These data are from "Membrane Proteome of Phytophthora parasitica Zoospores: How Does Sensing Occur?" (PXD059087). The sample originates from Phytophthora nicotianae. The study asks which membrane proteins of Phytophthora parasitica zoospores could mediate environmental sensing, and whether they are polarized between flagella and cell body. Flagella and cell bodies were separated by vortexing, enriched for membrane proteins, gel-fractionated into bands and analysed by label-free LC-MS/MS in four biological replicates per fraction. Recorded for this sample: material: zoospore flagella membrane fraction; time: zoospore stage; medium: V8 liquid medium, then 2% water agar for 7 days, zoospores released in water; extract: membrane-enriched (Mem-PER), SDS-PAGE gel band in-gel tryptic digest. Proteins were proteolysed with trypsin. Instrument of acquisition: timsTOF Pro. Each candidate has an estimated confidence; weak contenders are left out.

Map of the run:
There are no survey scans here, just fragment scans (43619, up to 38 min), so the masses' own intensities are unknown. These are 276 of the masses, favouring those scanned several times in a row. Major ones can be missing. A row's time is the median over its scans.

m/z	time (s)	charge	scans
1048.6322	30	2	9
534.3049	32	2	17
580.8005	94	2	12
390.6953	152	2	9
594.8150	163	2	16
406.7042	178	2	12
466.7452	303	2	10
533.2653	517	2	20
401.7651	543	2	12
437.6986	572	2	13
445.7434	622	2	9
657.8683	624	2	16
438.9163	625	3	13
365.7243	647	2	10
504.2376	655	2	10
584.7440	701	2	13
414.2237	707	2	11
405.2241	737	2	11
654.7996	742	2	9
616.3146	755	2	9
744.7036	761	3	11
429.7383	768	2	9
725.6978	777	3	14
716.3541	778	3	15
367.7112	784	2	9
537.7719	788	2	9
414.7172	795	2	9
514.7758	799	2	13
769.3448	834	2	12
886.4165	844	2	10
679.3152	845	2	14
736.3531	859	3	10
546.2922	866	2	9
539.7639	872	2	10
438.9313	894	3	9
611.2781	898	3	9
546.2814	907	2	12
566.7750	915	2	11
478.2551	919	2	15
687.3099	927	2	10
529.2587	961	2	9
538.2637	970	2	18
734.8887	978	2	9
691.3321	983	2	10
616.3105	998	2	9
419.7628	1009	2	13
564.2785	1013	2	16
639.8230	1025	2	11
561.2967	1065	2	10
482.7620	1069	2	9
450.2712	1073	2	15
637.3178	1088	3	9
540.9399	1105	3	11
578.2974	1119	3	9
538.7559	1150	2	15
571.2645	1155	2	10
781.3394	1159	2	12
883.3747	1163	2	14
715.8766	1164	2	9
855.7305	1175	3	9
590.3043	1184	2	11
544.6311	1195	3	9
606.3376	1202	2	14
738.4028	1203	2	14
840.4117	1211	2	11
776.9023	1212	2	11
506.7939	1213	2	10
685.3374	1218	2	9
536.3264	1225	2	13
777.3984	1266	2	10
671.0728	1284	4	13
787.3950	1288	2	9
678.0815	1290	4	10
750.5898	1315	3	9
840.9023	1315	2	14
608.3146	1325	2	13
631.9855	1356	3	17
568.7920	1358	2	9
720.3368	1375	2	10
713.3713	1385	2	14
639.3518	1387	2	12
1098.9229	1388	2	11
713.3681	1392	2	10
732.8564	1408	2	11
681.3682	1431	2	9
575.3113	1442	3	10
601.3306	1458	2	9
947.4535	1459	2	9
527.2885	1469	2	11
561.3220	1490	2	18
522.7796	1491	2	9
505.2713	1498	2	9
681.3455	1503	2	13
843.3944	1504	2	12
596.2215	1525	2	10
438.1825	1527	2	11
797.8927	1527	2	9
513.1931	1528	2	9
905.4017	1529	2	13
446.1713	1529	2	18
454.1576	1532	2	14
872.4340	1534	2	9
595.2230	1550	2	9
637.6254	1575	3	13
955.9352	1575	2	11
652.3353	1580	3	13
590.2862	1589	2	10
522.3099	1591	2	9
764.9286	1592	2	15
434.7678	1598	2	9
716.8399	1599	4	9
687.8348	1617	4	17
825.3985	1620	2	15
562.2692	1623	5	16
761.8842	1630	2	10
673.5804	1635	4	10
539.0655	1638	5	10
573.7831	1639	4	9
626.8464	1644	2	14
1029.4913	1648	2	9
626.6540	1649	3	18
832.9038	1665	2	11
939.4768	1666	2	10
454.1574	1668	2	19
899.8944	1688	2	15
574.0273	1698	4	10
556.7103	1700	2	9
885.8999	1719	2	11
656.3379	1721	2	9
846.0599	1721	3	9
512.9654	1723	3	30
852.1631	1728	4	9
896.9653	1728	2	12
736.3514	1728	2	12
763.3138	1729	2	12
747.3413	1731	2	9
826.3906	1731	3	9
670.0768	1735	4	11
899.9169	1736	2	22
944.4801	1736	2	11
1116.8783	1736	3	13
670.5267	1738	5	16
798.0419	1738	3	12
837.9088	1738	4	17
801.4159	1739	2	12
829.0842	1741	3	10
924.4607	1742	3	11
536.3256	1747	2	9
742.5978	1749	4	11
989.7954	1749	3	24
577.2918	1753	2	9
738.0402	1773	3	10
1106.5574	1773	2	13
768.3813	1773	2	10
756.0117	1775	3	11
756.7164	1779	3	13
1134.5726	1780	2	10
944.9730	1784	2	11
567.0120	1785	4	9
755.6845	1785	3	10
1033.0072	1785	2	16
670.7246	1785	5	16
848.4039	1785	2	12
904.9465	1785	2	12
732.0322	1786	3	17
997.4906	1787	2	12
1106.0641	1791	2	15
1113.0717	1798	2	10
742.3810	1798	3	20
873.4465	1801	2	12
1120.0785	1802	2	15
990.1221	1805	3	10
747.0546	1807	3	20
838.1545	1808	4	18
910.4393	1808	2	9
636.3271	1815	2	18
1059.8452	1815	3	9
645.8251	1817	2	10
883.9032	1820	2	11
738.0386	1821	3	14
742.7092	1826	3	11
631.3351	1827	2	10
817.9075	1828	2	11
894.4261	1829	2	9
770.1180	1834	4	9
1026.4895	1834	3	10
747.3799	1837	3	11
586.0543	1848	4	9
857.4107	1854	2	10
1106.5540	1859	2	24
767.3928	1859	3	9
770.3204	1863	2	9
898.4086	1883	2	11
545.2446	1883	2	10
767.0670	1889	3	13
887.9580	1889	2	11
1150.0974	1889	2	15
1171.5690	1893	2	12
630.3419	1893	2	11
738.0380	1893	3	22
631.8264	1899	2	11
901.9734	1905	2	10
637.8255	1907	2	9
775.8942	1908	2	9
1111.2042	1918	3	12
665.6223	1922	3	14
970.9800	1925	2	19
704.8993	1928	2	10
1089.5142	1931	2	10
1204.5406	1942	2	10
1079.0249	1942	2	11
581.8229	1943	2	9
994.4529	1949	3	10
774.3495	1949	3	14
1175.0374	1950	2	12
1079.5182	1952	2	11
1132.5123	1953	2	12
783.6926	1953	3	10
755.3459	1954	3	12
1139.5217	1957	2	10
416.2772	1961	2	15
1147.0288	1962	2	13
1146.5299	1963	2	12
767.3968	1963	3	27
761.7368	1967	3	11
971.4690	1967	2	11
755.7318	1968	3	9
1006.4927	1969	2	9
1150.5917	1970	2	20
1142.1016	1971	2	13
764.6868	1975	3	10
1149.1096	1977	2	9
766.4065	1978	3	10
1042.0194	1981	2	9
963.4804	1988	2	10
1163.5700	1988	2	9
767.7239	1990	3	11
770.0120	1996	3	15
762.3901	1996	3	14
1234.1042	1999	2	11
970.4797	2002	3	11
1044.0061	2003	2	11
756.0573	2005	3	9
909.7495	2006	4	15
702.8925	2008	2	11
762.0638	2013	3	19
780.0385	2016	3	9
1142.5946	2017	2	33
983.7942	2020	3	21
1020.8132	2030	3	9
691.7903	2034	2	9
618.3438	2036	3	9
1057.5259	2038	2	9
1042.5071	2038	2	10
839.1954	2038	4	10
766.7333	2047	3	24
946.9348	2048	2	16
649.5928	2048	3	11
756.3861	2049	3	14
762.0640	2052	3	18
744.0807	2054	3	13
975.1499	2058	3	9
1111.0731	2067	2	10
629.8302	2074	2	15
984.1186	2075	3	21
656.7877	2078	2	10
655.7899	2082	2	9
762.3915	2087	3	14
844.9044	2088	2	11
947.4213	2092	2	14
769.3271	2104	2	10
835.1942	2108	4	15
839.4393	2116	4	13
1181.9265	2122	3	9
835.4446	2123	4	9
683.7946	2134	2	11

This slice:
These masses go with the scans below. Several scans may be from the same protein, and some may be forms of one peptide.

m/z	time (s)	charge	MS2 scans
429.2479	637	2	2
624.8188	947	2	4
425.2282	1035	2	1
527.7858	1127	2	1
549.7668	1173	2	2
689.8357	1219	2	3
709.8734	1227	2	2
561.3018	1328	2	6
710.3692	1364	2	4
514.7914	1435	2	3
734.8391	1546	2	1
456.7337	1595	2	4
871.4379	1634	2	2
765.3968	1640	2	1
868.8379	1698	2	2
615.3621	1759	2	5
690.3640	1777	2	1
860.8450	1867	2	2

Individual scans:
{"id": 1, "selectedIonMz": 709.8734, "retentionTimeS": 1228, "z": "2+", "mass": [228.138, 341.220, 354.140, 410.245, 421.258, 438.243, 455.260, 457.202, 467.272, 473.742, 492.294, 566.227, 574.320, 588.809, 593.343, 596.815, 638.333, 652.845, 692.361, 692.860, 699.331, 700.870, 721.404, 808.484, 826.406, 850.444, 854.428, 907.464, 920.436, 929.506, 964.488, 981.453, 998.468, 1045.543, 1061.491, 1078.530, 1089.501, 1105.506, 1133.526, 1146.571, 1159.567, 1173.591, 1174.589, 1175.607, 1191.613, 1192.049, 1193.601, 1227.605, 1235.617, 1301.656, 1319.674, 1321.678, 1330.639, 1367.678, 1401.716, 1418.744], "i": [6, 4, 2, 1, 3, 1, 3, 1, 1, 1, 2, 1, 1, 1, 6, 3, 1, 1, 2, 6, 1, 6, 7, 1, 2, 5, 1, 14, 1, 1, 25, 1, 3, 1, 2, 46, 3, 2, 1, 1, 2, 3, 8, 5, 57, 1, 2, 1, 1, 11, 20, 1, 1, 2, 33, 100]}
Interpretation: VQLNGGEQTAFVR - secure
From: ER membrane protein complex subunit 7 beta-sandwich domain-containing protein (L915_15667, W2IBQ6)
Annotation: precursor = 1418.744, y11 = 1191.613, y10 = 1078.530, y9 = 964.488, y12 = 1319.674, y8 = 907.464, y12-18 = 1301.656, y11-17 = 1174.589, y6 = 721.404, y5 = 593.343, precursor-18^2 = 700.870, b2 = 228.138, y7 = 850.444, b3 = 341.220, y11-18 = 1173.591, y3 = 421.258, b4 = 455.260, b8 = 826.406, y4 = 492.294, b12-17 = 1227.605, y9-18^2 = 473.742

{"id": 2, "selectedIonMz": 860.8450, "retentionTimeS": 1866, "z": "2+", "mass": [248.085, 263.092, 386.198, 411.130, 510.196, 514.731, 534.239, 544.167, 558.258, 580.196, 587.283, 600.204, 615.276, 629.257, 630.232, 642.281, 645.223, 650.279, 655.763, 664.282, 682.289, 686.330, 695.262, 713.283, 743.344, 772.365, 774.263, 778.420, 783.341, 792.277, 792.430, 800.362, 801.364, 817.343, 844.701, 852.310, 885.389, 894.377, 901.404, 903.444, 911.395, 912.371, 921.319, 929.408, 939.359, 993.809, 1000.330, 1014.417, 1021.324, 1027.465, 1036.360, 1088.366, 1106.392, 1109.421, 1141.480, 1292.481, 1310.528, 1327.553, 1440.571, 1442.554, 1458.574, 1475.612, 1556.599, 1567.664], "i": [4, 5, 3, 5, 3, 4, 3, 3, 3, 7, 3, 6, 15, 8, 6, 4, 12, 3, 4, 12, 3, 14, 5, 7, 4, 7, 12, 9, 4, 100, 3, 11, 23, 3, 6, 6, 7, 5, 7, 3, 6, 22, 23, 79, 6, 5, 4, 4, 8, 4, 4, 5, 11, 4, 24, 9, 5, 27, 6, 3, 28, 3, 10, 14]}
Interpretation: WELGEANEPDGEMDE - secure
From: Mitochondrial inner membrane protease subunit 1 (AM587_10010839, A0A0W8CZ37)
Annotation: y7 = 792.277, b8 = 929.408, b13 = 1458.574, b12 = 1327.553, b10 = 1141.480, y8 = 921.319, b8-17 = 912.371, b5 = 615.276, b6 = 686.330, PDGEMD internal = 645.223, y7-18 = 774.263, b7 = 800.362, y10 = 1106.392, b14-17 = 1556.599, y12 = 1292.481, a7 = 772.365, y5 = 580.196, precursor-17^2 = 852.310, b8-18 = 911.395, b13-18 = 1440.571, y10-18 = 1088.366, b12-17 = 1310.528, y2 = 263.092, b7-17 = 783.341, a5 = 587.283

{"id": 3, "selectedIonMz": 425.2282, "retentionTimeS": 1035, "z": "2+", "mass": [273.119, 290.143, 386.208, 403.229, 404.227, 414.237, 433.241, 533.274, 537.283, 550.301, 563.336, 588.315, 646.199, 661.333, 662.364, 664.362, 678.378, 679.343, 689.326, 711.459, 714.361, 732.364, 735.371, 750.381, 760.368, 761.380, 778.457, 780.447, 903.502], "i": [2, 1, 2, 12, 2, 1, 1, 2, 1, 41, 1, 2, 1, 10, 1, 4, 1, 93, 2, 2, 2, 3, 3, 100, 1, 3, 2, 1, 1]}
Interpretation: VAEFLDR - secure
From: Serine hydroxymethyltransferase (L914_03645, W2HF16)
Annotation: y6 = 750.381, y5 = 679.343, y4 = 550.301, y3 = 403.229, y5-18 = 661.333, y6-18 = 732.364, y4-17 = 533.274, y2-17 = 273.119, y3-17 = 386.208, y2 = 290.143

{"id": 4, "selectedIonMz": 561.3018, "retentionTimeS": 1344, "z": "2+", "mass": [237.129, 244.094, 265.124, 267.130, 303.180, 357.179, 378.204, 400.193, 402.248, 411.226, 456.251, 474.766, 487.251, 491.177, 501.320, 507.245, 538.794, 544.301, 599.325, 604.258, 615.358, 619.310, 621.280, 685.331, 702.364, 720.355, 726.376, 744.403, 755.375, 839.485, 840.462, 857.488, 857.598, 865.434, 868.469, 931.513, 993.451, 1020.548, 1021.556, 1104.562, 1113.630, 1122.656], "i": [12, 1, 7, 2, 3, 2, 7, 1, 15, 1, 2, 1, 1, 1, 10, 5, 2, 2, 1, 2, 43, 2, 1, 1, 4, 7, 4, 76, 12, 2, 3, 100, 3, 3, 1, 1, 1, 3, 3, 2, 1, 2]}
Interpretation: TYLENVVAGR - secure
From: 26S proteasome non-ATPase regulatory subunit 7 (AM587_10013243, W2LH43)
Annotation: y8 = 857.488, y7 = 744.403, y6 = 615.358, y4 = 402.248, y5 = 501.320, b3 = 378.204, b6 = 720.355, b4 = 507.245, y7-18 = 726.376, y3 = 303.180, y9+i = 1021.556, y9 = 1020.548, y8-17 = 840.462, y8-18 = 839.485, b5-17 = 604.258, LEN internal = 357.179, b5 = 621.280, EN internal = 244.094

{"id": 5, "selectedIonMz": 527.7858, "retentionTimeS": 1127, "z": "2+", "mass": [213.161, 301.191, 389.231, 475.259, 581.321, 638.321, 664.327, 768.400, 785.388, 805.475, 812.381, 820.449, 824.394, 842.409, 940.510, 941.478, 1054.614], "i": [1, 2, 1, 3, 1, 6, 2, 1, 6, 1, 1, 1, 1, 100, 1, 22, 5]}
Interpretation: IVGFYSSGPK - secure
From: 26S proteasome non-ATPase regulatory subunit 7 (AM587_10013243, W2LH43)
Annotation: y8 = 842.409, y9 = 941.478, y6 = 638.321, y7 = 785.388, y5 = 475.259, y3 = 301.191, y8-18 = 824.394, b2 = 213.161

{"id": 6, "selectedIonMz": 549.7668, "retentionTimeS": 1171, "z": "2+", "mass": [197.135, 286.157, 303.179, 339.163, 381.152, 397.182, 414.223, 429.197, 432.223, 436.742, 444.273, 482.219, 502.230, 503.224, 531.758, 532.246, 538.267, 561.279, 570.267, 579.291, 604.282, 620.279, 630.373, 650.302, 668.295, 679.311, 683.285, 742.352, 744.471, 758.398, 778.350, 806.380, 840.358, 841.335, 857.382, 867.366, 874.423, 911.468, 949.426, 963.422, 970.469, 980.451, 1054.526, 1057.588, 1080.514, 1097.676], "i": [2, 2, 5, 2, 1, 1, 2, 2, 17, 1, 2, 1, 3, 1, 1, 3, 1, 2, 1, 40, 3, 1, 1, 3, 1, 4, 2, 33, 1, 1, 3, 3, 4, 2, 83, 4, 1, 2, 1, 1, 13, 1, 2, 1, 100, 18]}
Interpretation: QLDYFEQR - secure
From: ER membrane protein complex subunit 7 beta-sandwich domain-containing protein (L915_15667, W2IBQ6)
Annotation: y6 = 857.382, y4 = 579.291, y5 = 742.352, y3 = 432.223, y7 = 970.469, y2 = 303.179, y6-17 = 840.358, b6-18 = 778.350, b4-18 = 502.230, y6^2 = 429.197, y4-18 = 561.279

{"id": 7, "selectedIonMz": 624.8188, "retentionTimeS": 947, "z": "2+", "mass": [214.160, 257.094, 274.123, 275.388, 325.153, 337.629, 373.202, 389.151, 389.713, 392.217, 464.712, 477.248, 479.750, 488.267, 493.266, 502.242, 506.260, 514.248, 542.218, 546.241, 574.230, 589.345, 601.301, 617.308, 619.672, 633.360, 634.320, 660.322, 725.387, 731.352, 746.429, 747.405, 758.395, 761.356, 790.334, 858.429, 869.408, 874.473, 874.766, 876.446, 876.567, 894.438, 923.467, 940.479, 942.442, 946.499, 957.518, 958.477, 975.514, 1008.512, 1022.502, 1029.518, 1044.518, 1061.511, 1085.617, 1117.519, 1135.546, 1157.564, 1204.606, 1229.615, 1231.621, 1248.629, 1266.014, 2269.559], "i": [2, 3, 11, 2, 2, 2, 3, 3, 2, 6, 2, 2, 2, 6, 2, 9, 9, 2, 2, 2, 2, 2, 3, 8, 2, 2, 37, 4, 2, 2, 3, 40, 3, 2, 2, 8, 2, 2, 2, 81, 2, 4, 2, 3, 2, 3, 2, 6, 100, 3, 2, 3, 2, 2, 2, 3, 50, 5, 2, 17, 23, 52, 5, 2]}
Interpretation: LC[+57.0215]VEIQNTSGK - secure
From: Serine hydroxymethyltransferase (L914_03645, W2HF16)
Annotation: y9 = 975.514, y8 = 876.446, precursor = 1248.629, y10 = 1135.546, y7 = 747.405, y6 = 634.320, b2 = 274.123, y5 = 506.260, b4 = 502.242, y8-18 = 858.429, b8 = 958.477, y4 = 392.217, y9^2 = 488.267, C[+57.0215]VE internal = 389.151, y10-18 = 1117.519, b8-18 = 940.479, y9-17^2 = 479.750, y9-18 = 957.518

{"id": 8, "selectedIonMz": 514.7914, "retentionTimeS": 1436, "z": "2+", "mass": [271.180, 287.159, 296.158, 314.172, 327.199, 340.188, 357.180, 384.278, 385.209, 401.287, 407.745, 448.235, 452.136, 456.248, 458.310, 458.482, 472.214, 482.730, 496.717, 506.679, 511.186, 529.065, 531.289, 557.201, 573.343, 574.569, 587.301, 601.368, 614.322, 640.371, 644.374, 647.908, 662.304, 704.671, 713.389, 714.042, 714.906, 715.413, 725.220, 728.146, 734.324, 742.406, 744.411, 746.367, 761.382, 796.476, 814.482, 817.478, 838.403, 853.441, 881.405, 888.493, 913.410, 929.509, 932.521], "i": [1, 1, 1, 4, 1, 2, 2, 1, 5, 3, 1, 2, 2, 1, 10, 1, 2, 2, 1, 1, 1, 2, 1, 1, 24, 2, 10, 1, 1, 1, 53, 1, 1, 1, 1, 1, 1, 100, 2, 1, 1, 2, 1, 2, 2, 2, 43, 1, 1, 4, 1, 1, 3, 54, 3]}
Interpretation: VDVAADGLIR - secure
From: ER membrane protein complex subunit 7 beta-sandwich domain-containing protein (L915_15667, W2IBQ6)
Annotation: y7 = 715.413, y9 = 929.509, y6 = 644.374, y8 = 814.482, y5 = 573.343, y4 = 458.310, b4 = 385.209, b3 = 314.172, y3 = 401.287, DVAA internal = 357.180, y8-18 = 796.476, y2-17 = 271.180, b3-18 = 296.158, y8^2 = 407.745, b5 = 456.248

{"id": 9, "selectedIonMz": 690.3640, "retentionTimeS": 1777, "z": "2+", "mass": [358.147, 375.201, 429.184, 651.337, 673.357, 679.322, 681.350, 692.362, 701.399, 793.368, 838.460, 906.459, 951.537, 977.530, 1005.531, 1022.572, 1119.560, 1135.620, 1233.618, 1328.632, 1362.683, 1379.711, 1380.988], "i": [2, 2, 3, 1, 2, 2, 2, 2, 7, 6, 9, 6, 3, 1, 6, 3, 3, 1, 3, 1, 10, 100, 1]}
Interpretation: C[+39.9949]TIALHNLVNNK - favoured
From: 26S proteasome non-ATPase regulatory subunit 7 (AM587_10013243, W2LH43), if the peptide is right
Annotation: precursor = 1379.711, y7 = 838.460, y6 = 701.399, b9 = 1005.531, b7 = 793.368, b8 = 906.459, b4 = 429.184, y9 = 1022.572, b10 = 1119.560, b11 = 1233.618, y8 = 951.537, b3 = 358.147, b6 = 679.322, y3 = 375.201, precursor-18^2 = 681.350, a9 = 977.530, a6 = 651.337

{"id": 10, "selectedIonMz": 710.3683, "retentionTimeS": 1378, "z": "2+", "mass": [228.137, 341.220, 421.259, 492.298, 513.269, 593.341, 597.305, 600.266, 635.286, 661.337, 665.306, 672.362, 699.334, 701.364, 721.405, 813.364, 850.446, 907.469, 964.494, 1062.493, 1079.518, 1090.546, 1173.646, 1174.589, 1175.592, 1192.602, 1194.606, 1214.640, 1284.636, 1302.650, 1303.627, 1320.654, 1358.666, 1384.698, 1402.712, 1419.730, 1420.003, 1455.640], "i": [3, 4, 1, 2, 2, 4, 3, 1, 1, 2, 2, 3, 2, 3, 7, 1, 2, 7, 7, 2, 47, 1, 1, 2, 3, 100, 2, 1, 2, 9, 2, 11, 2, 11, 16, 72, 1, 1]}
Against scan 1, the neutral mass is about 0.99 Da heavier. The peaks in common include scan 1's b3, y3, y4, y5, y6, y7, y8 and y9. Moved by the same mass: scan 1's y10 to 1079.518, y11 to 1192.602, y12 to 1320.654.
Interpretation: VQLN[+0.9840]GGEQTAFVR - secure
From: ER membrane protein complex subunit 7 beta-sandwich domain-containing protein (L915_15667, W2IBQ6)
Annotation: y11 = 1192.602, precursor = 1419.730, y10 = 1079.518, y12 = 1320.654, y12-18 = 1302.650, y9 = 964.494, y6 = 721.405, y8 = 907.469, y5 = 593.341, b3 = 341.220, b2 = 228.137, precursor-18^2 = 701.364, y7 = 850.446, b5 = 513.269, y12-17 = 1303.627, y4 = 492.298, y11-18 = 1174.589, b7 = 699.334, y10-17 = 1062.493, y3 = 421.259

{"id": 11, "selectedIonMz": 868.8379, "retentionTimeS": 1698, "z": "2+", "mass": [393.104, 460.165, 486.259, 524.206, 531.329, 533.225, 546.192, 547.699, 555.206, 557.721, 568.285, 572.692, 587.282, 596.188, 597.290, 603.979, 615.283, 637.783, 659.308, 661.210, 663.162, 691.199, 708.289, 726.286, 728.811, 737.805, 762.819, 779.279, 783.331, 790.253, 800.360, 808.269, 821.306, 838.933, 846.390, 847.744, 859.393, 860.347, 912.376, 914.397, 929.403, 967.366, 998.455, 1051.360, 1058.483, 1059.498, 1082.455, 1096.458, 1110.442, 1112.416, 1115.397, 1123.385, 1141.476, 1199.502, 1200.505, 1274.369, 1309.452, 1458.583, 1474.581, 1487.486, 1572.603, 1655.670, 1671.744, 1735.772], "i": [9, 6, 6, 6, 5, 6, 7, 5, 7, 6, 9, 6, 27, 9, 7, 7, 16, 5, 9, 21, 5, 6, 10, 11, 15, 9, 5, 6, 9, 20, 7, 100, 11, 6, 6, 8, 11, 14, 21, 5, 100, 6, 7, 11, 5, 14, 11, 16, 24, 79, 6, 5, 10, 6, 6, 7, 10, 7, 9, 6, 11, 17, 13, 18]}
Relative to scan 2, the neutral mass is about 15.99 Da heavier. Shared peaks include scan 2's b5, b7, b8 and b10. Moved by the same mass: that scan's b13 to 1474.581, y5 to 596.188, y7 to 808.269.
Interpretation: WELGEANEPDGEM[+15.9949]DE - probable
From: Mitochondrial inner membrane protease subunit 1 (AM587_10010839, A0A0W8CZ37)
Annotation: b8 = 929.403, y7 = 808.269, a5 = 587.282, b8-17 = 912.376, y7-18 = 790.253, b5 = 615.283, y9 = 1051.360, b10 = 1141.476, y5 = 596.188, b13 = 1474.581, b7-17 = 783.331, PDGEM[+15.9949] internal = 546.192, b7 = 800.360

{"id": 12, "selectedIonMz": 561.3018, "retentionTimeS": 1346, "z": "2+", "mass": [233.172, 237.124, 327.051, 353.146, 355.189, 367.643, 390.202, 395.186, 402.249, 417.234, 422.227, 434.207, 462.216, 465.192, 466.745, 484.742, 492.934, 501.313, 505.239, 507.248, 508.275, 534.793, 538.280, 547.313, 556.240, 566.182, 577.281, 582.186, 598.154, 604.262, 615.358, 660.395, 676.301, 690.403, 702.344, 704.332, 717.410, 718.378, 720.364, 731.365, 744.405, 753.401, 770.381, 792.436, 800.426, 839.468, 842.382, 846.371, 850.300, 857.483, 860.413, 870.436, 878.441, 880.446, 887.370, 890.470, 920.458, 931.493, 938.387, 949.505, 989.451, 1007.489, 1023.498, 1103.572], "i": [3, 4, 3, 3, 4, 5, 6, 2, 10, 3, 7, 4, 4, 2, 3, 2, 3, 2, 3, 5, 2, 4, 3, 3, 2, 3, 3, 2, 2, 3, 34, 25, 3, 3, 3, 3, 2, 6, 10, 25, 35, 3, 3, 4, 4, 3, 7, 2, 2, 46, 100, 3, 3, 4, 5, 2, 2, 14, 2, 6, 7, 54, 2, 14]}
Same precursor as scan 4 and at about the same time. Shared peaks include scan 4's b4, b6, y4, y5, y6, y7 and y8.
Interpretation: TYLENVVAGR - secure
From: 26S proteasome non-ATPase regulatory subunit 7 (AM587_10013243, W2LH43)
Annotation: y8 = 857.483, y7 = 744.405, y6 = 615.358, y4 = 402.249, b6 = 720.364, b4 = 507.248, a2 = 237.124, b6-18 = 702.344, y8-18 = 839.468, b5-17 = 604.262, b8 = 890.470, y5 = 501.313

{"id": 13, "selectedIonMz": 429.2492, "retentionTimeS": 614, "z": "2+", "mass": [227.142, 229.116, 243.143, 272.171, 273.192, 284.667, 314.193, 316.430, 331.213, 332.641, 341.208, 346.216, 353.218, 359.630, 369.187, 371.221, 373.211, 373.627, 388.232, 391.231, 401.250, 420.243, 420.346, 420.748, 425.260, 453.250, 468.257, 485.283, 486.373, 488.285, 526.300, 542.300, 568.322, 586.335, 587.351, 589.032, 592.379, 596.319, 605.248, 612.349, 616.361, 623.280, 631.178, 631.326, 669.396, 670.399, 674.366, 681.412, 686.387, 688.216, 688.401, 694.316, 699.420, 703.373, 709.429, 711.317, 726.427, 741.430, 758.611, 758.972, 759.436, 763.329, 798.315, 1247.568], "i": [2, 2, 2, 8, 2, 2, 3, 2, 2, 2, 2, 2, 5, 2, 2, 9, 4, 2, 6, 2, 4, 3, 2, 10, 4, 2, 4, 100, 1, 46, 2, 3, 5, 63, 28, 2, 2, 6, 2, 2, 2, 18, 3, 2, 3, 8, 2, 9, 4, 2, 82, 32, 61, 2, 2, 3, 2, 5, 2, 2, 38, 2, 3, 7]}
Interpretation: SALTPGGVR - probable
From: Serine hydroxymethyltransferase (L914_03645, W2HF16)
Annotation: y5 = 485.283, y6 = 586.335, y7 = 699.420, y7-18 = 681.412, y4 = 388.232, y6-18 = 568.322, b4 = 373.211, y5-17 = 468.257, precursor-18^2 = 420.243, y5^2 = 243.143, y6-18^2 = 284.667, y7-18^2 = 341.208, y3 = 331.213

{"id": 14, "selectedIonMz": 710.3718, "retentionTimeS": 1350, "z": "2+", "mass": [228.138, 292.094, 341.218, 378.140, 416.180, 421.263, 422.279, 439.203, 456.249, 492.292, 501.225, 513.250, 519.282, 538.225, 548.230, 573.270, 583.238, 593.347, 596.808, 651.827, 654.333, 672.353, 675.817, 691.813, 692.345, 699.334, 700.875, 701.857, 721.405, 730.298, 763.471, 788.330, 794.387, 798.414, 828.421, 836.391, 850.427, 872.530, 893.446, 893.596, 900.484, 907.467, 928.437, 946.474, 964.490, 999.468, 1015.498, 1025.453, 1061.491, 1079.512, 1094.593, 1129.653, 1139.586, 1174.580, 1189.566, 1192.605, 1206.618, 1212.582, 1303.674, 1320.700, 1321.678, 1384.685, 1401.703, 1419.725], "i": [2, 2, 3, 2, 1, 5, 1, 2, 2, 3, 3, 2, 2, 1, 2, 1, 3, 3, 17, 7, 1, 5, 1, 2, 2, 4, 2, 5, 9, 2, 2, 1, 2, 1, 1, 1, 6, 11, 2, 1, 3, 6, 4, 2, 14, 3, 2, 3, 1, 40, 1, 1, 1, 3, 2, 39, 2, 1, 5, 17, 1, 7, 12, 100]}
Same precursor as scan 10 and at about the same time. The peaks in common include that scan's y4, y5, y6, y7, y8, y9, y10 and y11.
Interpretation: VQLN[+0.9840]GGEQTAFVR - secure
From: ER membrane protein complex subunit 7 beta-sandwich domain-containing protein (L915_15667, W2IBQ6)
Annotation: precursor = 1419.725, y10 = 1079.512, y11 = 1192.605, y11^2 = 596.808, y9 = 964.490, y6 = 721.405, y12-18^2 = 651.827, y8 = 907.467, y7 = 850.427, precursor-17^2 = 701.857, y3 = 421.263, b7 = 699.334, b9 = 928.437, b10 = 999.468, y4 = 492.292, y5 = 593.347, b3 = 341.218, y11-18 = 1174.580, b2 = 228.138, b4 = 456.249, y9-18 = 946.474, y10-18 = 1061.491, GEQT internal = 416.180

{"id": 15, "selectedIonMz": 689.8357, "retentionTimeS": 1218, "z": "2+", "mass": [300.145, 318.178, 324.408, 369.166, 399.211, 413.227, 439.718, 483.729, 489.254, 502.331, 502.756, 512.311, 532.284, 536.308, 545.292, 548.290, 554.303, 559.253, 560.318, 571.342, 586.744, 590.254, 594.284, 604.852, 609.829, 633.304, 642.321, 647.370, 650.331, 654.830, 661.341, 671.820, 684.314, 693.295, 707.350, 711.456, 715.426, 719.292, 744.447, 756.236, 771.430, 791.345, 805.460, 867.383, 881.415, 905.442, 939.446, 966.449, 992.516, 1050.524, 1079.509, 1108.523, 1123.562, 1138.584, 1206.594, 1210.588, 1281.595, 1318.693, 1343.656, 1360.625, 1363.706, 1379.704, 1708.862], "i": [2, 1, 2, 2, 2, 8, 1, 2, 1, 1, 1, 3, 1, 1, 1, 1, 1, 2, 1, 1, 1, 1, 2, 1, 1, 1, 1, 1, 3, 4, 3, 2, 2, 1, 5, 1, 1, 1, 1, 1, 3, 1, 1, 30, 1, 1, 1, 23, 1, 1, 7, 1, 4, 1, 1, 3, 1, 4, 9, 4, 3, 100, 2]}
Interpretation: PAMIVC[+57.0215]GGSAYPR - secure
From: Serine hydroxymethyltransferase (L914_03645, W2HF16)
Annotation: y8 = 867.383, y9 = 966.449, b4 = 413.227, y7 = 707.350, y6 = 650.331, y11 = 1210.588, y9^2 = 483.729, y6-17 = 633.304, y4-17 = 489.254, y12 = 1281.595

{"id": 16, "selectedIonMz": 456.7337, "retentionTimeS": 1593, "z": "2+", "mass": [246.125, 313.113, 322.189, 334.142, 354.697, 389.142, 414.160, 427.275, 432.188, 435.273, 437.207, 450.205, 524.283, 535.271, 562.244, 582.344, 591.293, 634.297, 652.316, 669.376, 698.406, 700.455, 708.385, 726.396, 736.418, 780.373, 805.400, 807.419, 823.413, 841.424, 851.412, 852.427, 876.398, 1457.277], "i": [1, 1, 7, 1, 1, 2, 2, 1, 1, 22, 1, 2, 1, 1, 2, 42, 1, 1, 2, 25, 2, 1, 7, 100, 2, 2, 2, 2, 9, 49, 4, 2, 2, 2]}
Interpretation: ADGSFLFR - secure
From: ER membrane protein complex subunit 7 beta-sandwich domain-containing protein (L915_15667, W2IBQ6)
Annotation: y6 = 726.396, y7 = 841.424, y4 = 582.344, y5 = 669.376, y3 = 435.273, y7-18 = 823.413, y2 = 322.189, y6-18 = 708.385, b4-18 = 313.113, y6-18^2 = 354.697

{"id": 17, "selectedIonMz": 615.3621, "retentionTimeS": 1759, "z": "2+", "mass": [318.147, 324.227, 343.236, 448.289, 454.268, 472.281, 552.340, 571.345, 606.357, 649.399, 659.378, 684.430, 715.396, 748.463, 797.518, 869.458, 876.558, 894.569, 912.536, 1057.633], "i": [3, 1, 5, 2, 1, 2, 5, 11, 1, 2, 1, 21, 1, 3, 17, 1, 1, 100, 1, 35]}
Interpretation: ATYPLIVEPVK - secure
From: ER membrane protein complex subunit 7 beta-sandwich domain-containing protein (L915_15667, W2IBQ6)
Annotation: y8 = 894.569, y9 = 1057.633, y6 = 684.430, y7 = 797.518, y5 = 571.345, PLIVE internal = 552.340, y3 = 343.236, b3-18 = 318.147, PLIVEP internal = 649.399, y4 = 472.281, y4-18 = 454.268, precursor-18^2 = 606.357, PLI internal = 324.227, b6 = 659.378, y8-18 = 876.558

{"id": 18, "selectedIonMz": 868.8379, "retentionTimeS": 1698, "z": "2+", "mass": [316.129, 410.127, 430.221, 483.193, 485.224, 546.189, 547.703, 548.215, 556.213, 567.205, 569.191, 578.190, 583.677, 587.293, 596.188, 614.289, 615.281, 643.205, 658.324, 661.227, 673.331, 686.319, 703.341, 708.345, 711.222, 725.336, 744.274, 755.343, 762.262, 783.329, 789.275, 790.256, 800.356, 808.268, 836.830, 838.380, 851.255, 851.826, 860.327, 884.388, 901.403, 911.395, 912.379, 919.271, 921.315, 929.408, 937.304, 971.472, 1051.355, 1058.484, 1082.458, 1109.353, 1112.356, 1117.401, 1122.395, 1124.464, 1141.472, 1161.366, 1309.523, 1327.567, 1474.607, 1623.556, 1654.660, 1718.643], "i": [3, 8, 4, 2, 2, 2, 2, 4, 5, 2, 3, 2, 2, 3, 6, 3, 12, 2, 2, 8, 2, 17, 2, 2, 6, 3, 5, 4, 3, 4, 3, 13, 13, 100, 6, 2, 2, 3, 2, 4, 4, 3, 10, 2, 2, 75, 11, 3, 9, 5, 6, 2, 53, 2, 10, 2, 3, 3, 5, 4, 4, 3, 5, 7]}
The same precursor as scan 11 and at about the same time. Recurring here: that scan's b5, b7, b8, b10, b13, y5, y7 and y9.
Interpretation: WELGEANEPDGEM[+15.9949]DE - secure
From: Mitochondrial inner membrane protease subunit 1 (AM587_10010839, A0A0W8CZ37)
Annotation: y7 = 808.268, b8 = 929.408, b6 = 686.319, b7 = 800.356, y7-18 = 790.256, b5 = 615.281, y8 = 937.304, y10 = 1122.395, b8-17 = 912.379, y9 = 1051.355, y3 = 410.127, y6 = 711.222, y5 = 596.188, b12-18 = 1309.523, y7-64 = 744.274, b12 = 1327.567, b13 = 1474.607, b7-17 = 783.329, b8-18 = 911.395, b2 = 316.129, b10 = 1141.472, y5-18 = 578.190, PDGEM[+15.9949] internal = 546.189, b10-17 = 1124.464, a6 = 658.324, precursor-17^2 = 860.327

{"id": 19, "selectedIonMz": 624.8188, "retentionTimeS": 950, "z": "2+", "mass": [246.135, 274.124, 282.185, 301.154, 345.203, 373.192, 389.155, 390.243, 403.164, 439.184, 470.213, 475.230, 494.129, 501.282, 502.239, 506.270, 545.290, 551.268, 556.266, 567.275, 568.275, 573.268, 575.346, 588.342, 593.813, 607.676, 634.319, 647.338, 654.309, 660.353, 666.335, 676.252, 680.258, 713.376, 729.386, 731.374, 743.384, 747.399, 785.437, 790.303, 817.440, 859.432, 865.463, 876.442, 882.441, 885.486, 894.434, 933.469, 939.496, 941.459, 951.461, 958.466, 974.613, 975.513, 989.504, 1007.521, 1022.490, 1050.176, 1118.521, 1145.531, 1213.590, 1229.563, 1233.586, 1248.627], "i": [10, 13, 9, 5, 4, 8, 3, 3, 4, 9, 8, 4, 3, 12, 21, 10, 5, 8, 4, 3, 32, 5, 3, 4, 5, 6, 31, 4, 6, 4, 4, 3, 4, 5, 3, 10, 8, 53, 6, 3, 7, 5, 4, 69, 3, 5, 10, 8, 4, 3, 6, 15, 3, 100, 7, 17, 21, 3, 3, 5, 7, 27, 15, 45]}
Same precursor as scan 7 and at about the same time. The peaks in common include scan 7's b2, b4, b8, y6, y7, y8 and y9.
Interpretation: LC[+57.0215]VEIQNTSGK - secure
From: Serine hydroxymethyltransferase (L914_03645, W2HF16)
Annotation: y9 = 975.513, y8 = 876.442, y7 = 747.399, precursor = 1248.627, y10^2 = 568.275, y6 = 634.319, b4 = 502.239, b8 = 958.466, b2 = 274.124, b3 = 373.192, b6 = 743.384, y8-17 = 859.432, y10-17 = 1118.521, y7-18 = 729.386

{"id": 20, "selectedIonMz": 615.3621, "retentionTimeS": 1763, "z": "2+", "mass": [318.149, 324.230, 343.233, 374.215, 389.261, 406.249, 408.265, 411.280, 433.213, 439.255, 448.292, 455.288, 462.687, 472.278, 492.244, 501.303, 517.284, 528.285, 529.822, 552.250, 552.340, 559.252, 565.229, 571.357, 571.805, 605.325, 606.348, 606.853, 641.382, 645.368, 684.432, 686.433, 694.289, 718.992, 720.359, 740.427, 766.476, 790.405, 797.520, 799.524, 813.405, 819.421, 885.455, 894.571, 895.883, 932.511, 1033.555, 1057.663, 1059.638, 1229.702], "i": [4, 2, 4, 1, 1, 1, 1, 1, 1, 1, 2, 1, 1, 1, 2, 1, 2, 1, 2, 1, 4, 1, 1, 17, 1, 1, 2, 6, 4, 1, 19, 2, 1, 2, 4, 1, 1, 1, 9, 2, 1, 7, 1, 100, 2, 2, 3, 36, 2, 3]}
Same precursor as scan 17 and at about the same time. The peaks in common include scan 17's y3, y4, y5, y6, y7 and y8.
Interpretation: ATYPLIVEPVK - secure
From: ER membrane protein complex subunit 7 beta-sandwich domain-containing protein (L915_15667, W2IBQ6)
Annotation: y8 = 894.571, y6 = 684.432, y5 = 571.357, y7 = 797.520, precursor-17^2 = 606.853, b3-18 = 318.149, PLIVE internal = 552.340, y3 = 343.233, precursor-18^2 = 606.348, PLI internal = 324.230, b7-18 = 740.427, b4 = 433.213, IVEP internal = 439.255, b5-18 = 528.285, y4 = 472.278, LIVE internal = 455.288
Likely interfering peptide: VVTLVDLETSR, charge 2, m/z 616.35; its peaks: y4 = 492.244, y5 = 605.325, y6 = 720.359, y7 = 819.421, y8 = 932.511, y9 = 1033.555

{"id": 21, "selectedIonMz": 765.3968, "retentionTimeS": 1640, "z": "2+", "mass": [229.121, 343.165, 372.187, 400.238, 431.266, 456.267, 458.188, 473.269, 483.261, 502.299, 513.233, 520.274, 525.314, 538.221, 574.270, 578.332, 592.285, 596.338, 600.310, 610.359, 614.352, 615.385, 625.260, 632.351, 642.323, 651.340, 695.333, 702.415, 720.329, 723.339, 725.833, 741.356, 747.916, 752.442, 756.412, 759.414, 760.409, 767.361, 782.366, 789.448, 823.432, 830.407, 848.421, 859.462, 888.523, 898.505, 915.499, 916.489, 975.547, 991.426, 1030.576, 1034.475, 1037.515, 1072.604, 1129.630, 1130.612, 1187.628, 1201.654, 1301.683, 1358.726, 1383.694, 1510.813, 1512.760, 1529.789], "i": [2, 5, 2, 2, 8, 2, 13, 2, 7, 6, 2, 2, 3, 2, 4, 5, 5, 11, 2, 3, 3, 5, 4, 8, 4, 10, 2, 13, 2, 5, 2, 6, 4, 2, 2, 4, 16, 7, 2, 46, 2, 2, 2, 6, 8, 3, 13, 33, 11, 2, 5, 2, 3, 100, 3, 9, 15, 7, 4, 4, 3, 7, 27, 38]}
Interpretation: DINDPSVSSLAGQVK - secure
From: 26S proteasome non-ATPase regulatory subunit 7 (AM587_10013243, W2LH43)
Annotation: y11 = 1072.604, y8 = 789.448, precursor = 1529.789, y12 = 1187.628, y7 = 702.415, b4 = 458.188, y10 = 975.547, y13^2 = 651.340, y4 = 431.266, y9 = 888.523, y5 = 502.299, b7 = 741.356, y6 = 615.385, b7-18 = 723.339, b3 = 343.165, y13-18^2 = 642.323, y13 = 1301.683, b14 = 1383.694, b2 = 229.121, b5-17 = 538.221
Likely interfering peptide: AASVATIGVQLNTGAR, charge 2, m/z 764.92; its peaks: b7 = 614.352, y7 = 759.414, b10 = 898.505, y9 = 915.499, y11 = 1129.630

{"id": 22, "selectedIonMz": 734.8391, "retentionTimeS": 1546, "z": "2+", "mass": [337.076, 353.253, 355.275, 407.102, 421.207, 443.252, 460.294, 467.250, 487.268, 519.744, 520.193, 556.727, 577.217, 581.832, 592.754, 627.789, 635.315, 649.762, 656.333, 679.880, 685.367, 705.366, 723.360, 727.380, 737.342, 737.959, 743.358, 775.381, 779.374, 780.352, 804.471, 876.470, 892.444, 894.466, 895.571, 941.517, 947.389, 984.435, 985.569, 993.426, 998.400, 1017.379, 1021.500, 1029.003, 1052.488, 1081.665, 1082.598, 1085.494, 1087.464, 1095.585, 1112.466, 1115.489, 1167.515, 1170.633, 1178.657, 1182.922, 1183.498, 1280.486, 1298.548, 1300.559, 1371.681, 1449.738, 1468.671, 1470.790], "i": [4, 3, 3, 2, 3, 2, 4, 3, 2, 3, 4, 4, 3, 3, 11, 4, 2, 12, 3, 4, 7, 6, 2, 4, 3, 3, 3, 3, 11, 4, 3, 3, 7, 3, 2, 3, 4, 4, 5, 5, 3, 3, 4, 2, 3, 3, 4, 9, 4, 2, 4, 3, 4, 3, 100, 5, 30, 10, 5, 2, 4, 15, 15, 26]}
Interpretation: AVMDC[+57.0215]LGSC[+57.0215]LTNK - probable
From: Serine hydroxymethyltransferase (L914_03645, W2HF16)
Annotation: precursor = 1468.671, y7 = 779.374, y8 = 892.444, y11 = 1298.548, y10 = 1167.515, y9 = 1052.488, b5 = 577.217, y5 = 635.315

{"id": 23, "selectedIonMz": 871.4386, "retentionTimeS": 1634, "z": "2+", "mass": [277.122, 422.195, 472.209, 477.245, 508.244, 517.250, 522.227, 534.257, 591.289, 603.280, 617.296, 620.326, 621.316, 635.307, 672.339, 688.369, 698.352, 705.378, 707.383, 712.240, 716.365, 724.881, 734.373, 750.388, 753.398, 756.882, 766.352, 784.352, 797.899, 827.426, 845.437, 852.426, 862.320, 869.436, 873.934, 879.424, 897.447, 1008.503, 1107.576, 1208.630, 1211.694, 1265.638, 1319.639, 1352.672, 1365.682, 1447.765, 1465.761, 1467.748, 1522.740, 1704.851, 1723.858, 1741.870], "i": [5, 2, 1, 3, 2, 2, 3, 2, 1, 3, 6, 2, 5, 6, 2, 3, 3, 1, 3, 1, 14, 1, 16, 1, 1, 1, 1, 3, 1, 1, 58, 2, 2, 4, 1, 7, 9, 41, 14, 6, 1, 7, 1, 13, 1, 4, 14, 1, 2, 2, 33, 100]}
Interpretation: FEISGTVYPQGSVTEK - secure
From: ER membrane protein complex subunit 7 beta-sandwich domain-containing protein (L915_15667, W2IBQ6)
Annotation: precursor = 1741.870, y8 = 845.437, y9 = 1008.503, b7 = 734.373, y10 = 1107.576, b7-18 = 716.365, y14 = 1465.761, y13 = 1352.672, b8 = 897.447, y12 = 1265.638, b8-18 = 879.424, b6 = 635.307, b6-18 = 617.296, y11 = 1208.630, b2 = 277.122, y14-18 = 1447.765, y6 = 620.326, b5 = 534.257, y15^2 = 797.899, y14-17^2 = 724.881, y8-18 = 827.426, b13 = 1365.682

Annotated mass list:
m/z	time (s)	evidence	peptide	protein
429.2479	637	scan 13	SALTPGGVR	Serine hydroxymethyltransferase (W2HF16)
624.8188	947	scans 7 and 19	LC[+57.0215]VEIQNTSGK	Serine hydroxymethyltransferase (W2HF16)
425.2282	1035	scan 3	VAEFLDR	Serine hydroxymethyltransferase (W2HF16)
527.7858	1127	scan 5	IVGFYSSGPK	26S proteasome non-ATPase regulatory subunit 7 (W2LH43)
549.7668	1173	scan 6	QLDYFEQR	ER membrane protein complex subunit 7 beta-sandwich domain-containing protein (W2IBQ6)
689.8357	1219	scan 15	PAMIVC[+57.0215]GGSAYPR	Serine hydroxymethyltransferase (W2HF16)
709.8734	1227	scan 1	VQLNGGEQTAFVR	ER membrane protein complex subunit 7 beta-sandwich domain-containing protein (W2IBQ6)
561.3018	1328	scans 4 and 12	TYLENVVAGR	26S proteasome non-ATPase regulatory subunit 7 (W2LH43)
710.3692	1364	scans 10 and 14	VQLN[+0.9840]GGEQTAFVR	ER membrane protein complex subunit 7 beta-sandwich domain-containing protein (W2IBQ6)
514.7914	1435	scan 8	VDVAADGLIR	ER membrane protein complex subunit 7 beta-sandwich domain-containing protein (W2IBQ6)
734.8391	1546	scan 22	AVMDC[+57.0215]LGSC[+57.0215]LTNK	Serine hydroxymethyltransferase (W2HF16)
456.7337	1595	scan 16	ADGSFLFR	ER membrane protein complex subunit 7 beta-sandwich domain-containing protein (W2IBQ6)
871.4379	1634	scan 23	FEISGTVYPQGSVTEK	ER membrane protein complex subunit 7 beta-sandwich domain-containing protein (W2IBQ6)
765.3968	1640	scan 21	DINDPSVSSLAGQVK	26S proteasome non-ATPase regulatory subunit 7 (W2LH43)
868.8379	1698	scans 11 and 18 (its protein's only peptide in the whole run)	WELGEANEPDGEM[+15.9949]DE	Mitochondrial inner membrane protease subunit 1 (A0A0W8CZ37) (rests on one peptide)
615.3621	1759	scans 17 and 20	ATYPLIVEPVK	ER membrane protein complex subunit 7 beta-sandwich domain-containing protein (W2IBQ6)
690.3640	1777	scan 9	C[+39.9949]TIALHNLVNNK (uncertain)	26S proteasome non-ATPase regulatory subunit 7 (W2LH43), if the peptide is right
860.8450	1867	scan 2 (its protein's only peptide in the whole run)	WELGEANEPDGEMDE	Mitochondrial inner membrane protease subunit 1 (A0A0W8CZ37) (rests on one peptide)

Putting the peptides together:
- Scans 1, 6, 8, 10, 14, 16, 17, 20 and 23: 6 peptides of ER membrane protein complex subunit 7 beta-sandwich domain-containing protein (L915_15667, W2IBQ6). These scans cover residues 22-37, 43-63, 86-95 and 109-127 of its 199 residues.
- Scans 3, 7, 13, 15, 19 and 22: 5 peptides of Serine hydroxymethyltransferase (L914_03645, W2HF16). These scans cover residues 43-55, 184-196, 371-379, 398-404 and 408-418 of its 464 residues.
- Scans 4, 5, 12 and 21: 3 peptides of 26S proteasome non-ATPase regulatory subunit 7 (AM587_10013243, W2LH43). These scans cover residues 99-108, 186-200 and 218-227 of its 324 residues. Scan 9 may belong here too.